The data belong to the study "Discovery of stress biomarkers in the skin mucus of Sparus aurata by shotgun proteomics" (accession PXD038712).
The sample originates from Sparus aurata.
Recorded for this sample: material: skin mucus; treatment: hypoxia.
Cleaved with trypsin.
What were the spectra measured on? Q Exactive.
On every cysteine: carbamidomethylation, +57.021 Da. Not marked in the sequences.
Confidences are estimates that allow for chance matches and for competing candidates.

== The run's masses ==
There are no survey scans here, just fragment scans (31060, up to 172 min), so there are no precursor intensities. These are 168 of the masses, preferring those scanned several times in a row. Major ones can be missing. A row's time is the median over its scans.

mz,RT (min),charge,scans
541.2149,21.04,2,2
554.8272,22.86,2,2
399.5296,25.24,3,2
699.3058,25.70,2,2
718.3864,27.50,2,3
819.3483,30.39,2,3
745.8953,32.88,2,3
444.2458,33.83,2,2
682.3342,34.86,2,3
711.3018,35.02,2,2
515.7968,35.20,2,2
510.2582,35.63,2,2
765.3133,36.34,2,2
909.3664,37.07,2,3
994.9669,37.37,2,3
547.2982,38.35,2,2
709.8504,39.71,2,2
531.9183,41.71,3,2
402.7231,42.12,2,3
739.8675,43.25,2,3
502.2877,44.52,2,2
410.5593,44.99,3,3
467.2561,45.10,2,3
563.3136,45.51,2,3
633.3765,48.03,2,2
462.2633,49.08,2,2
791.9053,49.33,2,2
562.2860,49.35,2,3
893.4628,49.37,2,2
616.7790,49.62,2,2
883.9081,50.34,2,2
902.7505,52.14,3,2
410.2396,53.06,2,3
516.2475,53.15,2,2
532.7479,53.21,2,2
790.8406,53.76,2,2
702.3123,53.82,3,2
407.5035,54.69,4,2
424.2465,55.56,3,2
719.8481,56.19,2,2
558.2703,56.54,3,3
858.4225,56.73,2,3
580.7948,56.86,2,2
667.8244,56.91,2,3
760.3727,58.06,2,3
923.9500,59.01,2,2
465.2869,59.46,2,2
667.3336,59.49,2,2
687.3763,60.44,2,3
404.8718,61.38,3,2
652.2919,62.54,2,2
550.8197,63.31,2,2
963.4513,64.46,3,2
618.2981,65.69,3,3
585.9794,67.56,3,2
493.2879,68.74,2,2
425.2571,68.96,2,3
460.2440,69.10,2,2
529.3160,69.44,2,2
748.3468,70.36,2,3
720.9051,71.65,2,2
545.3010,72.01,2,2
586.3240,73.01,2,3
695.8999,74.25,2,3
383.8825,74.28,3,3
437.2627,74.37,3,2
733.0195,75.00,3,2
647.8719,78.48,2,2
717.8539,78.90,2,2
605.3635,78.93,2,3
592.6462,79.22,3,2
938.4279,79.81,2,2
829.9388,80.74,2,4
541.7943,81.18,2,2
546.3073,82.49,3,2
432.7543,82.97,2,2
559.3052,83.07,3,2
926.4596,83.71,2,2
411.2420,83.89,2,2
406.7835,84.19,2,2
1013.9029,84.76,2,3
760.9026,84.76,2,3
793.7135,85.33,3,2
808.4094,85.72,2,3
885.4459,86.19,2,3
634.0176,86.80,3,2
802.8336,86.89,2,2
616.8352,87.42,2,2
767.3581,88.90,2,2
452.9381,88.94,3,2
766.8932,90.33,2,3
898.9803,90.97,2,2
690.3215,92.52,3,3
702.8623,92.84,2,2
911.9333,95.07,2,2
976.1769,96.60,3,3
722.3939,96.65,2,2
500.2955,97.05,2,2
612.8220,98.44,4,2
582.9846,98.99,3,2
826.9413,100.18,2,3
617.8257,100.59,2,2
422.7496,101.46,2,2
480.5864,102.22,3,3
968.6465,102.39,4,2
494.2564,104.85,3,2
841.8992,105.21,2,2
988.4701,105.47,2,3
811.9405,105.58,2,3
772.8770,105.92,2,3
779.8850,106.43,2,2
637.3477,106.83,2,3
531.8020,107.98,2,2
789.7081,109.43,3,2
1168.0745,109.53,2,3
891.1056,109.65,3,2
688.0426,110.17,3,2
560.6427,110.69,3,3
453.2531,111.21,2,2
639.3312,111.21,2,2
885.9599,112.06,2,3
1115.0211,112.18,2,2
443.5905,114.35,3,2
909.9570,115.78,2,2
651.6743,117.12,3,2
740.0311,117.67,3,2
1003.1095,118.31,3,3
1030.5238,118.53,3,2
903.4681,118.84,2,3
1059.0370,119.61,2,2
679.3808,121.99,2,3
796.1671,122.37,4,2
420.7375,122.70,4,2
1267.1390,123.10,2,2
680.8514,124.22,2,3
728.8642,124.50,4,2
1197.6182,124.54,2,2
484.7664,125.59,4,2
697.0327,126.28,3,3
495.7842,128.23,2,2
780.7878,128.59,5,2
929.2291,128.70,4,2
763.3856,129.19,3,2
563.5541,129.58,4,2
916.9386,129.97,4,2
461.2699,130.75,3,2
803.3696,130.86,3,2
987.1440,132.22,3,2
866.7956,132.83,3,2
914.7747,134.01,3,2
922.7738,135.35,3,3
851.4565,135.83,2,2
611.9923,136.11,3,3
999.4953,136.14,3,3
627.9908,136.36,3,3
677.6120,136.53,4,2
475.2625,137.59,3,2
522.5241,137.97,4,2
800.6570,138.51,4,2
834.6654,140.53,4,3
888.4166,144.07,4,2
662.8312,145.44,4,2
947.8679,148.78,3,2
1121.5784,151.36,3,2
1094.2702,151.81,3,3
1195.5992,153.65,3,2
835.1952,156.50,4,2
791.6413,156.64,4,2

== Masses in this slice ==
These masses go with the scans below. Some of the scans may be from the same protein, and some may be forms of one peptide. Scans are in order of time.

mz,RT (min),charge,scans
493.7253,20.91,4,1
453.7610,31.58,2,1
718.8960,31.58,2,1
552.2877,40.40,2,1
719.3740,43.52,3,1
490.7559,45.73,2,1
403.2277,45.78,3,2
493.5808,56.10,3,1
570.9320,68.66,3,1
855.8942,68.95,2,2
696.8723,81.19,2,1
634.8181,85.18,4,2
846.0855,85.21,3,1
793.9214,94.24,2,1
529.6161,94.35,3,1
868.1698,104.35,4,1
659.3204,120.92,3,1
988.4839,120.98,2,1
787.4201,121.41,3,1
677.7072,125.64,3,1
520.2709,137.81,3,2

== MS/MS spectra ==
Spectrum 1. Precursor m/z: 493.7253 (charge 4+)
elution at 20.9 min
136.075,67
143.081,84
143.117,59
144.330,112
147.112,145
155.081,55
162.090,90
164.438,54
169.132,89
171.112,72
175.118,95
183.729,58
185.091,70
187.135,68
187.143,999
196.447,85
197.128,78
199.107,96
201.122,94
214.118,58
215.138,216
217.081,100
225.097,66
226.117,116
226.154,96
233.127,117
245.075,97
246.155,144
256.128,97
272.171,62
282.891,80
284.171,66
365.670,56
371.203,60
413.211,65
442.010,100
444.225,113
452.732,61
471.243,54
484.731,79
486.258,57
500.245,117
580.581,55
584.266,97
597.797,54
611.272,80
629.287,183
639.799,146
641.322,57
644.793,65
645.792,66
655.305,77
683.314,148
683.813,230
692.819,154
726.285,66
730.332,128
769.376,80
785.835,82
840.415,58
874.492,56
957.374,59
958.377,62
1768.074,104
Ion assignments: y1+ (147.11), y2+ (284.17), y3+ (371.20), y4+ (500.25), y5+ (629.29), y6+ (730.33), y6++ (365.67), y13++ (692.82), b2+ (215.14), y5-H2O+ (611.27), y13-H2O++ (683.81), b2-H2O+ (197.13), a2+ (187.14), int PKEGGD (584.27)
Hits:
1. TLEDEPKEGGDATEESHK: 0.90

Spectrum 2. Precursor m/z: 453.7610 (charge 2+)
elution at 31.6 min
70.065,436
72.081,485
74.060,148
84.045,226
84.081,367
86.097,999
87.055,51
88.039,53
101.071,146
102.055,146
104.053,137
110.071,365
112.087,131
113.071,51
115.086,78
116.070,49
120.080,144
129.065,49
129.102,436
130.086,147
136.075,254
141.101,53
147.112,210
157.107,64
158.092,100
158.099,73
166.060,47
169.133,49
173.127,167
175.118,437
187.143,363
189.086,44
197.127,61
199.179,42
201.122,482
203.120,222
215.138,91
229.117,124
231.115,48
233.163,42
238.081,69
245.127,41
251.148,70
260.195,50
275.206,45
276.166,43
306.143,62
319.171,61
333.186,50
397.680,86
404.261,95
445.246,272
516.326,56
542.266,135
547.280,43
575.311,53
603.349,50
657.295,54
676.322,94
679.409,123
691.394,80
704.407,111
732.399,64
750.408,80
Ion assignments: y1+ (175.12), y6+ (750.41), b4+ (516.33), b6+ (732.40), y1-H2O+ (157.11), y1-NH3+ (158.09), a6+ (704.41), p-NH3++ (445.25), Imm-V (72.08), Imm-E-H2O (84.05), Imm-L/I (86.10), Imm-E (102.06), Imm-R-NH3 (112.09), Imm-F (120.08)
Hits:
1. RFVLSER: 0.98

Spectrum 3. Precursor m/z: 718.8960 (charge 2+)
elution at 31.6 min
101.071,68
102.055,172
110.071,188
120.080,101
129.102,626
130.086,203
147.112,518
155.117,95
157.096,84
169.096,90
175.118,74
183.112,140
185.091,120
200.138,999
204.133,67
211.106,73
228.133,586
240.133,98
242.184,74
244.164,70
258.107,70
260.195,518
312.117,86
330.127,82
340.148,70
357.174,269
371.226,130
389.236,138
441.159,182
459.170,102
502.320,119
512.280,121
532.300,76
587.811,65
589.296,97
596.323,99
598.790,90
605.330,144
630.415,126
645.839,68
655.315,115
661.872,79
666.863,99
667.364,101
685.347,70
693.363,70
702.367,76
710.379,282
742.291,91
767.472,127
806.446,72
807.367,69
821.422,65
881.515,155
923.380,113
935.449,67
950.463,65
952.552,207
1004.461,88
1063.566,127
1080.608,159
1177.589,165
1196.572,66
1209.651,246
Ion assignments: y1+ (147.11), y2+ (260.20), y3+ (389.24), y4+ (502.32), y5+ (630.42), y6+ (767.47), y7+ (881.52), y8+ (952.55), y9+ (1080.61), y10+ (1209.65), y10++ (605.33), y11++ (661.87), b2+ (228.13), b3+ (357.17), b7+ (807.37), b10+ (1177.59), b10++ (589.30), b11++ (645.84), y1-H2O+ (129.10), y1-NH3+ (130.09), y2-H2O+ (242.18), y3-H2O+ (371.23), y9-NH3++ (532.30), y10-H2O++ (596.32), b2-NH3+ (211.11), b3-NH3+ (340.15), a2+ (200.14), p-NH3++ (710.38), int EQ (258.11), Imm-Q (101.07), Imm-E (102.06), Imm-H (110.07)
Hits:
1. NLEQANHKLEIK: 0.99

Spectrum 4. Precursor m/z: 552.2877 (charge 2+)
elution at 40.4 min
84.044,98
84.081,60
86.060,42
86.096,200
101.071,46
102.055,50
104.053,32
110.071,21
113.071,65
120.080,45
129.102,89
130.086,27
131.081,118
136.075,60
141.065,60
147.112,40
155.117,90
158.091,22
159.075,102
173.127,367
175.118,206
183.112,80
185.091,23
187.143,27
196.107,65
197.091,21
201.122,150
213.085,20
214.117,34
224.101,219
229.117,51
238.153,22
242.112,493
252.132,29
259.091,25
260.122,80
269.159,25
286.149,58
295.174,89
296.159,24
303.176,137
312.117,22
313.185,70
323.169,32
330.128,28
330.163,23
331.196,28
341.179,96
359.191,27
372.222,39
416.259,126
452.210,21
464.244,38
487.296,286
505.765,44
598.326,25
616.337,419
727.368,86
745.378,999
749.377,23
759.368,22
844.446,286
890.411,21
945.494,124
Ion assignments: y1+ (175.12), y2+ (303.18), y3+ (416.26), y4+ (487.30), y5+ (616.34), y6+ (745.38), y7+ (844.45), y8+ (945.49), b2+ (159.08), b3+ (260.12), b4+ (359.19), y1-NH3+ (158.09), y2-NH3+ (286.15), y5-H2O+ (598.33), y6-H2O+ (727.37), y8-H2O++ (464.24), b2-H2O+ (141.07), b3-H2O+ (242.11), b4-H2O+ (341.18), a2+ (131.08), a4+ (331.20), int TV-CO (173.13), int TV-H2O (183.11), int TV (201.12), int VE (229.12), int EE (259.09), int EEA-H2O (312.12), int ALQ (313.19), int EEA (330.13), int TVE (330.16), Imm-E-H2O (84.04), Imm-L/I (86.10), Imm-Q (101.07), Imm-E (102.06)
Hits:
1. GTTVEEALQR: 0.99

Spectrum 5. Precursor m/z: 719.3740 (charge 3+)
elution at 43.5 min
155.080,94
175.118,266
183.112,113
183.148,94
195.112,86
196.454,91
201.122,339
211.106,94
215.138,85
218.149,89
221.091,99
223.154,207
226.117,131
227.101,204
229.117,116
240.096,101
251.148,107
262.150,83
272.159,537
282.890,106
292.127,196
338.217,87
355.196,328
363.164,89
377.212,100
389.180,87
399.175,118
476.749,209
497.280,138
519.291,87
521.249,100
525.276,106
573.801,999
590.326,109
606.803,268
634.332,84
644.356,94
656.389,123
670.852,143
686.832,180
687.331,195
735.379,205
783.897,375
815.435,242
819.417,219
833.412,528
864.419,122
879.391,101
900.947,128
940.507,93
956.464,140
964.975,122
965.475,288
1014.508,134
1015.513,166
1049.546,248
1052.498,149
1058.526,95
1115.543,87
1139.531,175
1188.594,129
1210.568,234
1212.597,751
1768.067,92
Ion assignments: y1+ (175.12), y3+ (377.21), y7+ (833.41), y9+ (1058.53), y10+ (1115.54), y11+ (1212.60), y11++ (606.80), y12++ (670.85), y14++ (783.90), y15++ (819.42), y16++ (900.95), y17++ (964.98), y18++ (1014.51), b4+ (519.29), b5+ (590.33), y9-NH3++ (521.25), y17-NH3++ (956.46), b3-H2O+ (338.22), int PEK (355.20), int QYA (363.16)
Hits:
1. KVQYAPEKPGPQPMVETTR: 0.99

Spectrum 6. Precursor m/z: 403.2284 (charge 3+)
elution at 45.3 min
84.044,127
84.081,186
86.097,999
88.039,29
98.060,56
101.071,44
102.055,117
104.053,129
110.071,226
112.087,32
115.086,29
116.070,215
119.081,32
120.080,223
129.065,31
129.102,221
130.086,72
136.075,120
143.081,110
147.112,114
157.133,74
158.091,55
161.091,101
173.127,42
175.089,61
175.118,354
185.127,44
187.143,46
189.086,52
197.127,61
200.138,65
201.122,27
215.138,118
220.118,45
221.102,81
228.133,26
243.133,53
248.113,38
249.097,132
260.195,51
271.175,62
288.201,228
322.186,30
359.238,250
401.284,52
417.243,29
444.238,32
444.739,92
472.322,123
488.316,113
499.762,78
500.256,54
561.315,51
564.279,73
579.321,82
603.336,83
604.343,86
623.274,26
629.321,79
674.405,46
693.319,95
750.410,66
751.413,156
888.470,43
Ion assignments: y1+ (175.12), y2+ (288.20), y3+ (359.24), y4+ (472.32), y1-NH3+ (158.09), y2-NH3+ (271.18), Imm-E-H2O (84.04), Imm-K-NH3 (84.08), Imm-L/I (86.10), Imm-E (102.06), Imm-R-NH3 (112.09), Imm-Y (136.08)
Hits:
1. VKYESELAIR: 0.90

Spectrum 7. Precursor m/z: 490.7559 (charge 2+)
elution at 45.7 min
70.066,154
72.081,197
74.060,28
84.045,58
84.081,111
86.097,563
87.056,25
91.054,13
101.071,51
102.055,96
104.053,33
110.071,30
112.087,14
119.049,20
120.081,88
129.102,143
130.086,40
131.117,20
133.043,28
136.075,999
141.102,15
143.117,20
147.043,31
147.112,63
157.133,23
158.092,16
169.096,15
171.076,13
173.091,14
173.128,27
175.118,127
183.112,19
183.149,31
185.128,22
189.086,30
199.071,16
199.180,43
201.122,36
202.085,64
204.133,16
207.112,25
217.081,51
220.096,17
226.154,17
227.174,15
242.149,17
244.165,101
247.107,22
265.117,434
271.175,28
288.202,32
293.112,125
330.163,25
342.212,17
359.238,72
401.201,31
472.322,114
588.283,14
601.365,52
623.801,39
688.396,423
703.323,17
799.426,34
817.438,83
Relative to scan 6, this peptide measures about 227.17 Da lighter. The peaks in common include that scan's y1+, y2+, y3+ and y4+.
Ion assignments: y1+ (175.12), y2+ (288.20), y3+ (359.24), y4+ (472.32), y5+ (601.37), y6+ (688.40), y7+ (817.44), b2+ (293.11), y1-NH3+ (158.09), y2-NH3+ (271.18), y3-NH3+ (342.21), y7-H2O+ (799.43), a2+ (265.12), int LA-CO (157.13), int LA (185.13), int ES-CO (189.09), int ES-H2O (199.07), int ES (217.08), int SEL (330.16), int SELA (401.20), Imm-E-H2O (84.05), Imm-L/I (86.10), Imm-E (102.06), Imm-R-NH3 (112.09), Imm-Y (136.08)
Hits:
1. YESELAIR: 0.99

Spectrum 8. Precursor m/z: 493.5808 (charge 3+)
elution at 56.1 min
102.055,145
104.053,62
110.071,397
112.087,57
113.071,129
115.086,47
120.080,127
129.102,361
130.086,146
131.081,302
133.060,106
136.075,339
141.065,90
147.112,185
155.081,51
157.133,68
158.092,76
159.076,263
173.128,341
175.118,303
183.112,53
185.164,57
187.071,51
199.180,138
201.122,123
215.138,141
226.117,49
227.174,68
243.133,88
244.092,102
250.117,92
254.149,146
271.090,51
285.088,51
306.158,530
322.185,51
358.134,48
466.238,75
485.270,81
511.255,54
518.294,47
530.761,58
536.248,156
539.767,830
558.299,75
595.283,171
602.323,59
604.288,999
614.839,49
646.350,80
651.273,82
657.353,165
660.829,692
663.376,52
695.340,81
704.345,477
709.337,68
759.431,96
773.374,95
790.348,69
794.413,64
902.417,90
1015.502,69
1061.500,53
Ion assignments: y1+ (175.12), y2+ (306.16), y4+ (536.25), y5+ (651.27), y8++ (511.26), y9++ (539.77), y10++ (604.29), y11++ (660.83), y12++ (704.35), b2+ (159.08), y1-NH3+ (158.09), y6-NH3+ (790.35), y9-NH3+ (1061.50), y9-H2O++ (530.76), y10-H2O++ (595.28), y12-H2O++ (695.34), b2-H2O+ (141.07), b3-H2O+ (254.15), a2+ (131.08), int SL-CO (173.13), int SL-H2O (183.11), int EG (187.07), int SL (201.12), int TL (215.14), int LE (243.13), Imm-E (102.06), Imm-M (104.05), Imm-R-NH3 (112.09)
Hits:
1. ASLEGTLRDTEMR: 0.99

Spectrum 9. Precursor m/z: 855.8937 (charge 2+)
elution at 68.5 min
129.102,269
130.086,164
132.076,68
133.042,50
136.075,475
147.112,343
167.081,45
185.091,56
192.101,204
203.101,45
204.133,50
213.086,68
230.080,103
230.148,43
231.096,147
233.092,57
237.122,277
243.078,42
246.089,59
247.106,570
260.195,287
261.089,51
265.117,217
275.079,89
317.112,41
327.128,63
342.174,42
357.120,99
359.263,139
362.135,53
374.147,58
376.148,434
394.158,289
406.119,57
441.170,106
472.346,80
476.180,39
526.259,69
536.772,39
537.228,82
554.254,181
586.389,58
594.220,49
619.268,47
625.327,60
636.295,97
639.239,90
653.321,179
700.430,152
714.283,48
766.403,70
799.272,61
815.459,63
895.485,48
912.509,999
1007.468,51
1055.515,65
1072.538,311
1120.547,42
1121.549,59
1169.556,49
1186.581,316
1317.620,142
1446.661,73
Ion assignments: y1+ (147.11), y2+ (260.20), y3+ (359.26), y4+ (472.35), y5+ (586.39), y6+ (700.43), y7+ (815.46), y8+ (912.51), y9+ (1072.54), y9++ (536.77), y10+ (1186.58), y11+ (1317.62), y12+ (1446.66), b2+ (265.12), b3+ (394.16), b5+ (639.24), b6+ (799.27), y1-H2O+ (129.10), y1-NH3+ (130.09), y8-NH3+ (895.49), y9-NH3+ (1055.52), y10-NH3+ (1169.56), b2-H2O+ (247.11), b3-H2O+ (376.15), a2+ (237.12), int PD-CO (185.09), int TE-CO (203.10), int PD (213.09), int TE (231.10), int EM-CO (233.09), int EM-H2O (243.08), int MN (246.09), int EM (261.09), int NC (275.08), int PDN (327.13), int NNL (342.17), int TEM (362.14), int MNC (406.12), int PDNN (441.17), int TEMN (476.18), int PDNNL (554.25), int PDNNLV (653.32), Imm-C(cam) (133.04), Imm-Y (136.08)
Hits:
1. YTEMNCPDNNLVIK: 0.99

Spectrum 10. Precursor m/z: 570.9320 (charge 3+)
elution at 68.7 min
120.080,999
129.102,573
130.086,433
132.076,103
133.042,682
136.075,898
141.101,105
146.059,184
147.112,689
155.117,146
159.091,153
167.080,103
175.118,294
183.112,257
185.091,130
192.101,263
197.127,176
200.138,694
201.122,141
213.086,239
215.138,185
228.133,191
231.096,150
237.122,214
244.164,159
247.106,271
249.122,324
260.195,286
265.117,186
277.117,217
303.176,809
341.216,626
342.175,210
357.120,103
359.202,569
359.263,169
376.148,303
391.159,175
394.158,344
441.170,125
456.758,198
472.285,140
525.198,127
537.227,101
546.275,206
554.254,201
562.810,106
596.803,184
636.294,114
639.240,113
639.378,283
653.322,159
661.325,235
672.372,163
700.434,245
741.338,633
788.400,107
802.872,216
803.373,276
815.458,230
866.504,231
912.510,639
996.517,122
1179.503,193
Same neutral mass as scan 9, at another charge and at about the same time. Recurring here: scan 9's b3+, b5+, y1+, y2+, y3+, y6+, y7+ and y8+.
Ion assignments: y1+ (147.11), y2+ (260.20), y3+ (359.26), y6+ (700.43), y7+ (815.46), y8+ (912.51), y8++ (456.76), b2+ (265.12), b3+ (394.16), b4+ (525.20), b5+ (639.24), y1-H2O+ (129.10), y1-NH3+ (130.09), b2-H2O+ (247.11), b3-H2O+ (376.15), a2+ (237.12), int NNL (342.18), int PDNN (441.17), int PDNNL (554.25), int PDNNLV (653.32), Imm-C(cam) (133.04), Imm-Y (136.08)
Hits:
1. YTEMNCPDNNLVIK: 0.99

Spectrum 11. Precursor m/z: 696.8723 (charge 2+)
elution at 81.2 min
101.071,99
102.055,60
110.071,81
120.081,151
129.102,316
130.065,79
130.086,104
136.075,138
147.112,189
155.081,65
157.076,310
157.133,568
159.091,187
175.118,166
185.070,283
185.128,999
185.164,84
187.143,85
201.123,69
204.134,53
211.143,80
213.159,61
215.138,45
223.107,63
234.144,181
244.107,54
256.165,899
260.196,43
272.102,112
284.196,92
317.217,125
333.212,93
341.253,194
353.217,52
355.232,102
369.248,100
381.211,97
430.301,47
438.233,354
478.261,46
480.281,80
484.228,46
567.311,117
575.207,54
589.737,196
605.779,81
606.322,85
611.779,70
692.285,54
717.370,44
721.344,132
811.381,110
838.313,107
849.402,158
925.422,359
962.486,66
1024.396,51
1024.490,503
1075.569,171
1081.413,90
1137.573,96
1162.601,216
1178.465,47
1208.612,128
Ion assignments: y1+ (147.11), y2+ (234.14), y3+ (333.21), y4+ (480.28), y5+ (567.31), y7+ (811.38), y8+ (925.42), y9+ (1024.49), y10+ (1137.57), y11+ (1208.61), b2+ (185.13), b3+ (256.17), b4+ (369.25), y1-H2O+ (129.10), y1-NH3+ (130.09), a2+ (157.13), a4+ (341.25), int IV-CO (185.16), int IV (213.16), int AIV (284.20), int AAIV (355.23), Imm-E (102.06), Imm-F (120.08)
Hits:
1. LAAIVNDESFVSK: 0.99

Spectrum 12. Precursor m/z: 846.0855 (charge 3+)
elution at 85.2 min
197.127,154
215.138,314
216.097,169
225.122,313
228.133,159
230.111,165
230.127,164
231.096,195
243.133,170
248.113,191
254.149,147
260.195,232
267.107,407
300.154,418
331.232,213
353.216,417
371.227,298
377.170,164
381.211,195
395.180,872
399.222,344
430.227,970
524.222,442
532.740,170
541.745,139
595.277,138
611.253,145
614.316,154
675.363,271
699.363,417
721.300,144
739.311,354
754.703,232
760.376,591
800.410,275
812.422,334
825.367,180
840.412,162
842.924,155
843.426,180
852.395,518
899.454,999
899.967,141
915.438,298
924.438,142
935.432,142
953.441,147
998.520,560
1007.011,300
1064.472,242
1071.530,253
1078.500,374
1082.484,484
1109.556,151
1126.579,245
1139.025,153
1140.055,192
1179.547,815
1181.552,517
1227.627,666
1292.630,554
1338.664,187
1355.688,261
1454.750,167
Ion assignments: y2+ (260.20), y3+ (331.23), y6+ (675.36), y7+ (812.42), y8+ (899.45), y9+ (998.52), y10+ (1126.58), y11+ (1227.63), y11++ (614.32), y12+ (1355.69), y13+ (1454.75), y15++ (842.92), y18++ (1007.01), y19++ (1071.53), y20++ (1140.06), y20+++ (760.38), b3+ (395.18), b4+ (524.22), b5+ (611.25), b6+ (739.31), b7+ (852.40), b8+ (953.44), b9+ (1082.48), b9++ (541.75), b10+ (1181.55), b20++ (1139.03), y10-NH3+ (1109.56), y12-NH3+ (1338.66), b3-H2O+ (377.17), b6-H2O+ (721.30), b8-H2O+ (935.43), b9-H2O+ (1064.47), b9-H2O++ (532.74), a2+ (230.13), p-NH3+++ (840.41), int IT-H2O (197.13), int IT (215.14), int SQ (216.10), int VQ (228.13), int QT (230.11), int TE (231.10), int HE (267.11), int SQIT (430.23), y15++ isotope (843.43)
Hits:
1. AWHESQITEVQTQVSHNTEALK: 0.99

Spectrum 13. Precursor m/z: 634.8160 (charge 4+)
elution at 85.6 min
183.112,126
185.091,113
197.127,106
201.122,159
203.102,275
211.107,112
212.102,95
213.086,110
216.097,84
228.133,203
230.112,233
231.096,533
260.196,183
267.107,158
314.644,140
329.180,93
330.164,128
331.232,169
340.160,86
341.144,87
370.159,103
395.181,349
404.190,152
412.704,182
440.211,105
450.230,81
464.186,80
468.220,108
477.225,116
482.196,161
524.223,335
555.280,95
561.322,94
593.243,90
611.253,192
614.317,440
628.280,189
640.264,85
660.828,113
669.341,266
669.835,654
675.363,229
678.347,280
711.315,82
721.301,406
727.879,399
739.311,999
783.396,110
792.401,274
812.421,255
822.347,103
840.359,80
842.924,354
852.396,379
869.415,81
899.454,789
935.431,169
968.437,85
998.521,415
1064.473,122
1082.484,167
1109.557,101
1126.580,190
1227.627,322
Same neutral mass as scan 12, in a different charge state and at about the same time. Recurring here: scan 12's y6+, y7+, y8+, y9+, y10+, y11+, y11++ and y15++.
Ion assignments: y2+ (260.20), y3+ (331.23), y5+ (561.32), y6+ (675.36), y7+ (812.42), y8+ (899.45), y8++ (450.23), y9+ (998.52), y10+ (1126.58), y11+ (1227.63), y11++ (614.32), y12++ (678.35), y13++ (727.88), y14++ (792.40), y15++ (842.92), b3+ (395.18), b4+ (524.22), b5+ (611.25), b6+ (739.31), b6++ (370.16), b7+ (852.40), b8++ (477.23), b9+ (1082.48), y6-H2O++ (329.18), y10-NH3+ (1109.56), y10-NH3++ (555.28), y12-H2O++ (669.34), y12-NH3++ (669.84), y14-H2O++ (783.40), b5-H2O+ (593.24), b6-H2O+ (721.30), b8-H2O+ (935.43), b8-H2O++ (468.22), b9-H2O+ (1064.47), a6+ (711.32), int TE-CO (203.10), int QT-H2O (212.10), int TE-H2O (213.09), int SQ (216.10), int VQ (228.13), int QT (230.11), int TE (231.10), int HE (267.11), int TEV (330.16), int HESQ (482.20)
Hits:
1. AWHESQITEVQTQVSHNTEALK: 0.99

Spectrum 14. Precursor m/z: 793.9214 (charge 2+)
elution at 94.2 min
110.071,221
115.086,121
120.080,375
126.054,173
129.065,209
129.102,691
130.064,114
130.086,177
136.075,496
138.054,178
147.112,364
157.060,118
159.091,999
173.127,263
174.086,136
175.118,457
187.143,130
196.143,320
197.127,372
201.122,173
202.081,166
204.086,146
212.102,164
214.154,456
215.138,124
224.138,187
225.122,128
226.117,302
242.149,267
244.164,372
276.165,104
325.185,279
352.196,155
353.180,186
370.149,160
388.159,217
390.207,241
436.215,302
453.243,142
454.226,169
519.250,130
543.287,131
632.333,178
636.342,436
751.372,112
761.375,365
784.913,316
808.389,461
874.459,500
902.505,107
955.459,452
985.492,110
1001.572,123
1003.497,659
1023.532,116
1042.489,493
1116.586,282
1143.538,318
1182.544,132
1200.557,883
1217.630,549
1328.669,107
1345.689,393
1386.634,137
Ion assignments: y1+ (175.12), y3+ (390.21), y4+ (519.25), y5+ (632.33), y6+ (761.38), y7+ (874.46), y8+ (1003.50), y9+ (1116.59), y10+ (1217.63), y11+ (1345.69), b2+ (242.15), y8-H2O+ (985.49), y11-NH3+ (1328.67), b2-H2O+ (224.14), b2-NH3+ (225.12), b3-H2O+ (352.20), b3-NH3+ (353.18), b4-H2O+ (453.24), b4-NH3+ (454.23), a2+ (214.15), p-H2O++ (784.91)
Hits:
1. QIQTLEIELESQR: 0.99
Likely also present: NSWGTSFGDQGYIR, 2+, precursor 794.36. Ions: b2+ (202.08), b3+ (388.16), y5+ (636.34), y6+ (751.37), y7+ (808.39), y8+ (955.46), y9+ (1042.49), y10+ (1143.54), y11+ (1200.56), y12+ (1386.63)

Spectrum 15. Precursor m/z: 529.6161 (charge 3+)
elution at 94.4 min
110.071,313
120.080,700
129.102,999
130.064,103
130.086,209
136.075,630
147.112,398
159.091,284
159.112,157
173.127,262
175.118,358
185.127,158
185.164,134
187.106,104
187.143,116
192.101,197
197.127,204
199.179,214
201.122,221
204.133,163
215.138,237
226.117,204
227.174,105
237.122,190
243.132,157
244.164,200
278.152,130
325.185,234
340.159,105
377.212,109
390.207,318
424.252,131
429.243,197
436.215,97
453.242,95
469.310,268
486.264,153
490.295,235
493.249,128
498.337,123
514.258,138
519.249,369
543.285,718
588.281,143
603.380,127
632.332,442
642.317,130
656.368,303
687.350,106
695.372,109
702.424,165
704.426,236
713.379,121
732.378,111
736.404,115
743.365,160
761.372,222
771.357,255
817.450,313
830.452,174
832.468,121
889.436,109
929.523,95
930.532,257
Same neutral mass as scan 14, in a different charge state and at about the same time. The peaks in common include that scan's y1+, y3+, y4+, y5+ and y6+.
Ion assignments: y1+ (175.12), y3+ (390.21), y4+ (519.25), y5+ (632.33), y6+ (761.37), b6+ (713.38), y6-H2O+ (743.37), y8-H2O++ (493.25), b4-H2O+ (453.24), b6-H2O+ (695.37)
Hits:
1. QIQTLEIELESQR: 0.99

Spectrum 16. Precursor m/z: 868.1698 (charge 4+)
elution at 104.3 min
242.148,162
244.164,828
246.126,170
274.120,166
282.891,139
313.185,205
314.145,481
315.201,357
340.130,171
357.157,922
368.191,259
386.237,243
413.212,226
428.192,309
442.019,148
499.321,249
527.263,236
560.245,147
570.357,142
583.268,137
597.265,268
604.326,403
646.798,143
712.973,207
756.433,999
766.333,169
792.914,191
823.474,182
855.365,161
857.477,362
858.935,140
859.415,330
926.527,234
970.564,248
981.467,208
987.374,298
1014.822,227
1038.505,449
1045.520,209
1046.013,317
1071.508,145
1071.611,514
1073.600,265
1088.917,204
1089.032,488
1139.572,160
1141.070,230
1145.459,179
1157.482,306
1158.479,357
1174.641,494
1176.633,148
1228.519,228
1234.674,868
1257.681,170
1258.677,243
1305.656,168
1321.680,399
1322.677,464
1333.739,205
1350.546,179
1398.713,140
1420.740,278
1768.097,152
Ion assignments: y7+ (756.43), y8+ (857.48), y9+ (970.56), y10+ (1071.61), y11+ (1234.67), y12+ (1333.74), y19++ (1045.52), y20++ (1089.03), y27+++ (981.47), b3+ (357.16), b4+ (428.19), b5+ (527.26), b11++ (597.27), b12++ (646.80), y19++ isotope (1046.01)
Hits:
1. CPVAVVEADDHVSPSSTSCHVYTLTPVLGTNR isolated at M+1: 0.90

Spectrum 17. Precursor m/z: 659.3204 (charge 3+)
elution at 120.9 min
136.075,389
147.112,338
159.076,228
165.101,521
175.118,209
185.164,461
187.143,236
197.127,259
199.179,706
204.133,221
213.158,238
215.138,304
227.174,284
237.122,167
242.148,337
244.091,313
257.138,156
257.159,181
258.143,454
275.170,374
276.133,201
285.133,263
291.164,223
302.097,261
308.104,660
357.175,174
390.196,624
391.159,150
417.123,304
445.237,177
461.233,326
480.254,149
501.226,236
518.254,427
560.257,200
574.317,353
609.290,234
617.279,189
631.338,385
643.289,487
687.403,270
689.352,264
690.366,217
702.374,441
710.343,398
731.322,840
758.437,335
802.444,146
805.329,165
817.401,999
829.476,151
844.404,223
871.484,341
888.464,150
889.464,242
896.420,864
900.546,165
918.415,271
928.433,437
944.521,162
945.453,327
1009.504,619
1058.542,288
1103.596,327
Ion assignments: y1+ (147.11), y2+ (275.17), y3+ (390.20), y4+ (518.25), y5+ (631.34), y6+ (702.37), y7+ (817.40), y8+ (945.45), y9+ (1058.54), b2+ (227.17), b6+ (643.29), b8+ (918.42), y2-H2O+ (257.16), y2-NH3+ (258.14), y4-NH3+ (501.23), y8-NH3+ (928.43), a2+ (199.18), int DGE (302.10), int LQD (357.18), int DFQ (391.16), int DGED (417.12)
Hits:
1. LLDGEDFQLQDALQDQK: 0.90
Likely also present: FCIWTESAFR, 2+, precursor 658.81. Ions: y1+ (175.12), b2+ (308.10), y4+ (480.25), y6+ (710.34), y7+ (896.42), y8+ (1009.50)

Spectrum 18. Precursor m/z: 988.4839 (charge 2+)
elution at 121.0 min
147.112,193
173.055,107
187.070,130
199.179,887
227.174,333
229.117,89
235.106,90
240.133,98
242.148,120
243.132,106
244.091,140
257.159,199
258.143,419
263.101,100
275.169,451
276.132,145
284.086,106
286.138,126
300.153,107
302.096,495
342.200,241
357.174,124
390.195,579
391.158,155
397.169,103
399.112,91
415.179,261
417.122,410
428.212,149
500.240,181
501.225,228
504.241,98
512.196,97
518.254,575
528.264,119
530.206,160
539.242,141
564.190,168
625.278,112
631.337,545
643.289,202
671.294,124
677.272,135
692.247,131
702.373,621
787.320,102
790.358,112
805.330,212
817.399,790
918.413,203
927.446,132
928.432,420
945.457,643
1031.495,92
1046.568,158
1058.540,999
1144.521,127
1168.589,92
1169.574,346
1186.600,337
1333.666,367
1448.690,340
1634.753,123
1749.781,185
The same neutral mass as scan 17, at another charge and at about the same time. Shared peaks include scan 17's y2+, y3+, y4+, y5+, y6+, y7+, y8+ and y9+.
Ion assignments: y1+ (147.11), y2+ (275.17), y3+ (390.20), y4+ (518.25), y5+ (631.34), y6+ (702.37), y7+ (817.40), y8+ (945.46), y9+ (1058.54), y10+ (1186.60), y11+ (1333.67), y12+ (1448.69), y14+ (1634.75), y15+ (1749.78), b2+ (227.17), b3+ (342.20), b5+ (528.26), b6+ (643.29), b7+ (790.36), b8+ (918.41), b9+ (1031.50), y2-H2O+ (257.16), y2-NH3+ (258.14), y4-H2O+ (500.24), y4-NH3+ (501.23), y8-H2O+ (927.45), y8-NH3+ (928.43), y10-H2O+ (1168.59), y10-NH3+ (1169.57), b6-H2O+ (625.28), a2+ (199.18), int DG (173.06), int GE (187.07), int LD (229.12), int DF-CO (235.11), int QL (242.15), int QD (244.09), int DF (263.10), int FQ (276.13), int DGE-H2O (284.09), int LDG (286.14), int DAL (300.15), int DGE (302.10), int LQD (357.17), int DFQ (391.16), int LDGE (415.18), int DGED (417.12), int LQDA (428.21), int DFQL (504.24)
Hits:
1. LLDGEDFQLQDALQDQK: 0.99

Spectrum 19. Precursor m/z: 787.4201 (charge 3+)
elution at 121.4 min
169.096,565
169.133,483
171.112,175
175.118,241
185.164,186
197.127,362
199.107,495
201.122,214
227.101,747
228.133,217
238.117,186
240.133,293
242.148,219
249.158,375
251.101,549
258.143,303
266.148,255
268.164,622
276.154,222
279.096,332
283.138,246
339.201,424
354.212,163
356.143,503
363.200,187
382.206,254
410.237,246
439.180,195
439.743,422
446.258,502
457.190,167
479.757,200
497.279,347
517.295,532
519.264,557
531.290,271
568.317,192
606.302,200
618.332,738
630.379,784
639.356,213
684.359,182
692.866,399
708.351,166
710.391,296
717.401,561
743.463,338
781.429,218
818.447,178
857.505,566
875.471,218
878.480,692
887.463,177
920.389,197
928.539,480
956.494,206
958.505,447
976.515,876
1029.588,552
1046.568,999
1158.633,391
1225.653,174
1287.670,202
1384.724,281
Ion assignments: y2+ (276.15), y4+ (446.26), y5+ (517.30), y6+ (630.38), y7+ (743.46), y8+ (857.51), y9+ (928.54), y10+ (1029.59), y11+ (1158.63), y12+ (1287.67), y13+ (1384.72), y13++ (692.87), b2+ (169.10), b3+ (283.14), b4+ (382.21), b5+ (519.26), b6+ (618.33), b7+ (717.40), b8+ (818.45), b9+ (875.47), b10+ (976.52), y2-H2O+ (258.14), y13-NH3++ (684.36), b10-H2O+ (958.51), b10-H2O++ (479.76), a4+ (354.21), int GL (171.11), int TP (199.11), int VT (201.12), int PE (227.10), int NI (228.13), int LAG (242.15), int PEE (356.14), int TPEE (457.19)
Hits:
1. PANVHVVTGTPEETANILAGLEK: 0.99

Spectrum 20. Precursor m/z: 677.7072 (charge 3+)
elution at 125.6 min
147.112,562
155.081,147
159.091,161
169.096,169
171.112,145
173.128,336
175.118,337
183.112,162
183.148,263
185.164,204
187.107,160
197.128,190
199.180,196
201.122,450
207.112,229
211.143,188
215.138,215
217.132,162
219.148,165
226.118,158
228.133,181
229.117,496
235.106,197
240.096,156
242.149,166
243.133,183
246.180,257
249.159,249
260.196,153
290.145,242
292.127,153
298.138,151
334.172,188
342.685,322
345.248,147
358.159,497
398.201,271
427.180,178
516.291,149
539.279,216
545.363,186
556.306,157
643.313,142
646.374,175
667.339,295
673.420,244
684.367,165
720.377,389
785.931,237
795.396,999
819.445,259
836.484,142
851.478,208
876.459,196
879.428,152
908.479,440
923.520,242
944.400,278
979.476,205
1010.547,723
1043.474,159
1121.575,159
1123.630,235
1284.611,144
Ion assignments: y1+ (147.11), y2+ (246.18), y3+ (345.25), y3++ (173.13), y5+ (545.36), y6+ (673.42), y7+ (836.48), y8+ (923.52), y9+ (1010.55), y10+ (1123.63), b2+ (211.14), b5+ (539.28), b6+ (667.34), b7+ (795.40), b8+ (908.48), a2+ (183.15), int PAE (298.14)
Hits:
1. IPAEQQQLLSSYQSLVVK: 0.99

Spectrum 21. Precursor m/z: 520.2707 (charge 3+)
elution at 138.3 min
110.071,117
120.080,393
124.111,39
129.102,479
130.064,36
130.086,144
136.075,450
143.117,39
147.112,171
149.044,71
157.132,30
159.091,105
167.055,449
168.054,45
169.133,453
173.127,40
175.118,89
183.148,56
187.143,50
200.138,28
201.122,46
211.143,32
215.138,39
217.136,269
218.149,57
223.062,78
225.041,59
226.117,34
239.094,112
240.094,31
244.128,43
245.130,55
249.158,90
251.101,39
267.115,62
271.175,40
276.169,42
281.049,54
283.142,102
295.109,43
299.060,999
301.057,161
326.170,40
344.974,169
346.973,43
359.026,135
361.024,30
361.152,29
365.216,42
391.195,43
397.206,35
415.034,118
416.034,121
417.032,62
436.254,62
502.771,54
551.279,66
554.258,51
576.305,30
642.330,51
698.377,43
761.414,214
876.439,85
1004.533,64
Ion assignments: y1+ (147.11), y2+ (218.15), y3+ (365.22), y4+ (436.25), y5+ (551.28), y7+ (761.41), y8+ (876.44), y9+ (1004.53), y9++ (502.77), y10++ (576.31), b2+ (245.13), y1-H2O+ (129.10), y1-NH3+ (130.09), y2-H2O+ (200.14), y2-NH3+ (201.12), a2+ (217.14), int DPL (326.17), int FKD (391.20), int PLDA (397.21), int YFKD (554.26), Imm-F (120.08), Imm-Y (136.08)
Hits:
1. LMYFKDPLDAFAK: 0.99

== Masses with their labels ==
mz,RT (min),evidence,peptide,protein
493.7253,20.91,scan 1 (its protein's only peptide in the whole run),TLEDEPKEGGDATEESHK,CLGN (rests on one peptide)
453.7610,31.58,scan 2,RFVLSER,ArfGAP with dual PH domains 1 (A0A671U8X1)
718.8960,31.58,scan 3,NLEQANHKLEIK,"Keratin 18a, tandem duplicate 1 (A0A671U6B7) (or a close relative)"
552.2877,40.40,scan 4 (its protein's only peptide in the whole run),GTTVEEALQR,Serine protease (A0A671UFL1) (rests on one peptide)
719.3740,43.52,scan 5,KVQYAPEKPGPQPMVETTR,ARRB2
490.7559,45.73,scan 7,YESELAIR,"Keratin 18a, tandem duplicate 1 (A0A671U6B7) (or a close relative)"
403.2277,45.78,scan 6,VKYESELAIR,"Keratin 18a, tandem duplicate 1 (A0A671U6B7) (or a close relative)"
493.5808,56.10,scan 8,ASLEGTLRDTEMR,"Keratin 18a, tandem duplicate 1 (A0A671U6B7) (or a close relative)"
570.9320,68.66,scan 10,YTEMNCPDNNLVIK,Serine protease (A0A671UG54)
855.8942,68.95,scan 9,YTEMNCPDNNLVIK,Serine protease (A0A671UG54)
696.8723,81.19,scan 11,LAAIVNDESFVSK,XAB2
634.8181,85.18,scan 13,AWHESQITEVQTQVSHNTEALK,"Keratin 18a, tandem duplicate 1 (A0A671U6B7) (or a close relative)"
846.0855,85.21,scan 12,AWHESQITEVQTQVSHNTEALK,"Keratin 18a, tandem duplicate 1 (A0A671U6B7) (or a close relative)"
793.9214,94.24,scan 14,QIQTLEIELESQR,"Keratin 18a, tandem duplicate 1 (A0A671U6B7) (or a close relative)"
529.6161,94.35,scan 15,QIQTLEIELESQR,"Keratin 18a, tandem duplicate 1 (A0A671U6B7) (or a close relative)"
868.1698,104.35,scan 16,CPVAVVEADDHVSPSSTSCHVYTLTPVLGTNR isolated at M+1,a variant or close relative of ARRB2
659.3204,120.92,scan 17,LLDGEDFQLQDALQDQK,"Keratin 18a, tandem duplicate 1 (A0A671U6B7) (or a close relative)"
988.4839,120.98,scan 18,LLDGEDFQLQDALQDQK,"Keratin 18a, tandem duplicate 1 (A0A671U6B7) (or a close relative)"
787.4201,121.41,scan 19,PANVHVVTGTPEETANILAGLEK,phosphoenolpyruvate carboxykinase (GTP) (A0A671VLK4)
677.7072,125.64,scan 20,IPAEQQQLLSSYQSLVVK,UFL1
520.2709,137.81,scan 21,LMYFKDPLDAFAK,ArfGAP with dual PH domains 1 (A0A671U8X1)

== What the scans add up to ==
- Scans 2 and 21: 2 peptides of ArfGAP with dual PH domains 1 (zgc:92360, A0A671U8X1). These scans cover residues 152-158 and 284-296 of its 377 residues.
- Scans 3, 6, 7, 8, 12, 13, 14, 15, 17 and 18: 7 peptides of Keratin 18a, tandem duplicate 1 (LOC115585319, A0A671U6B7). These scans cover residues 101-112, 167-176, 270-291, 303-315, 319-331 and 384-400 of its 427 residues.
- Scans 5 and 16: 2 peptides of Arrestin beta 2 (ARRB2, A0A671VCX4) or of its close relatives.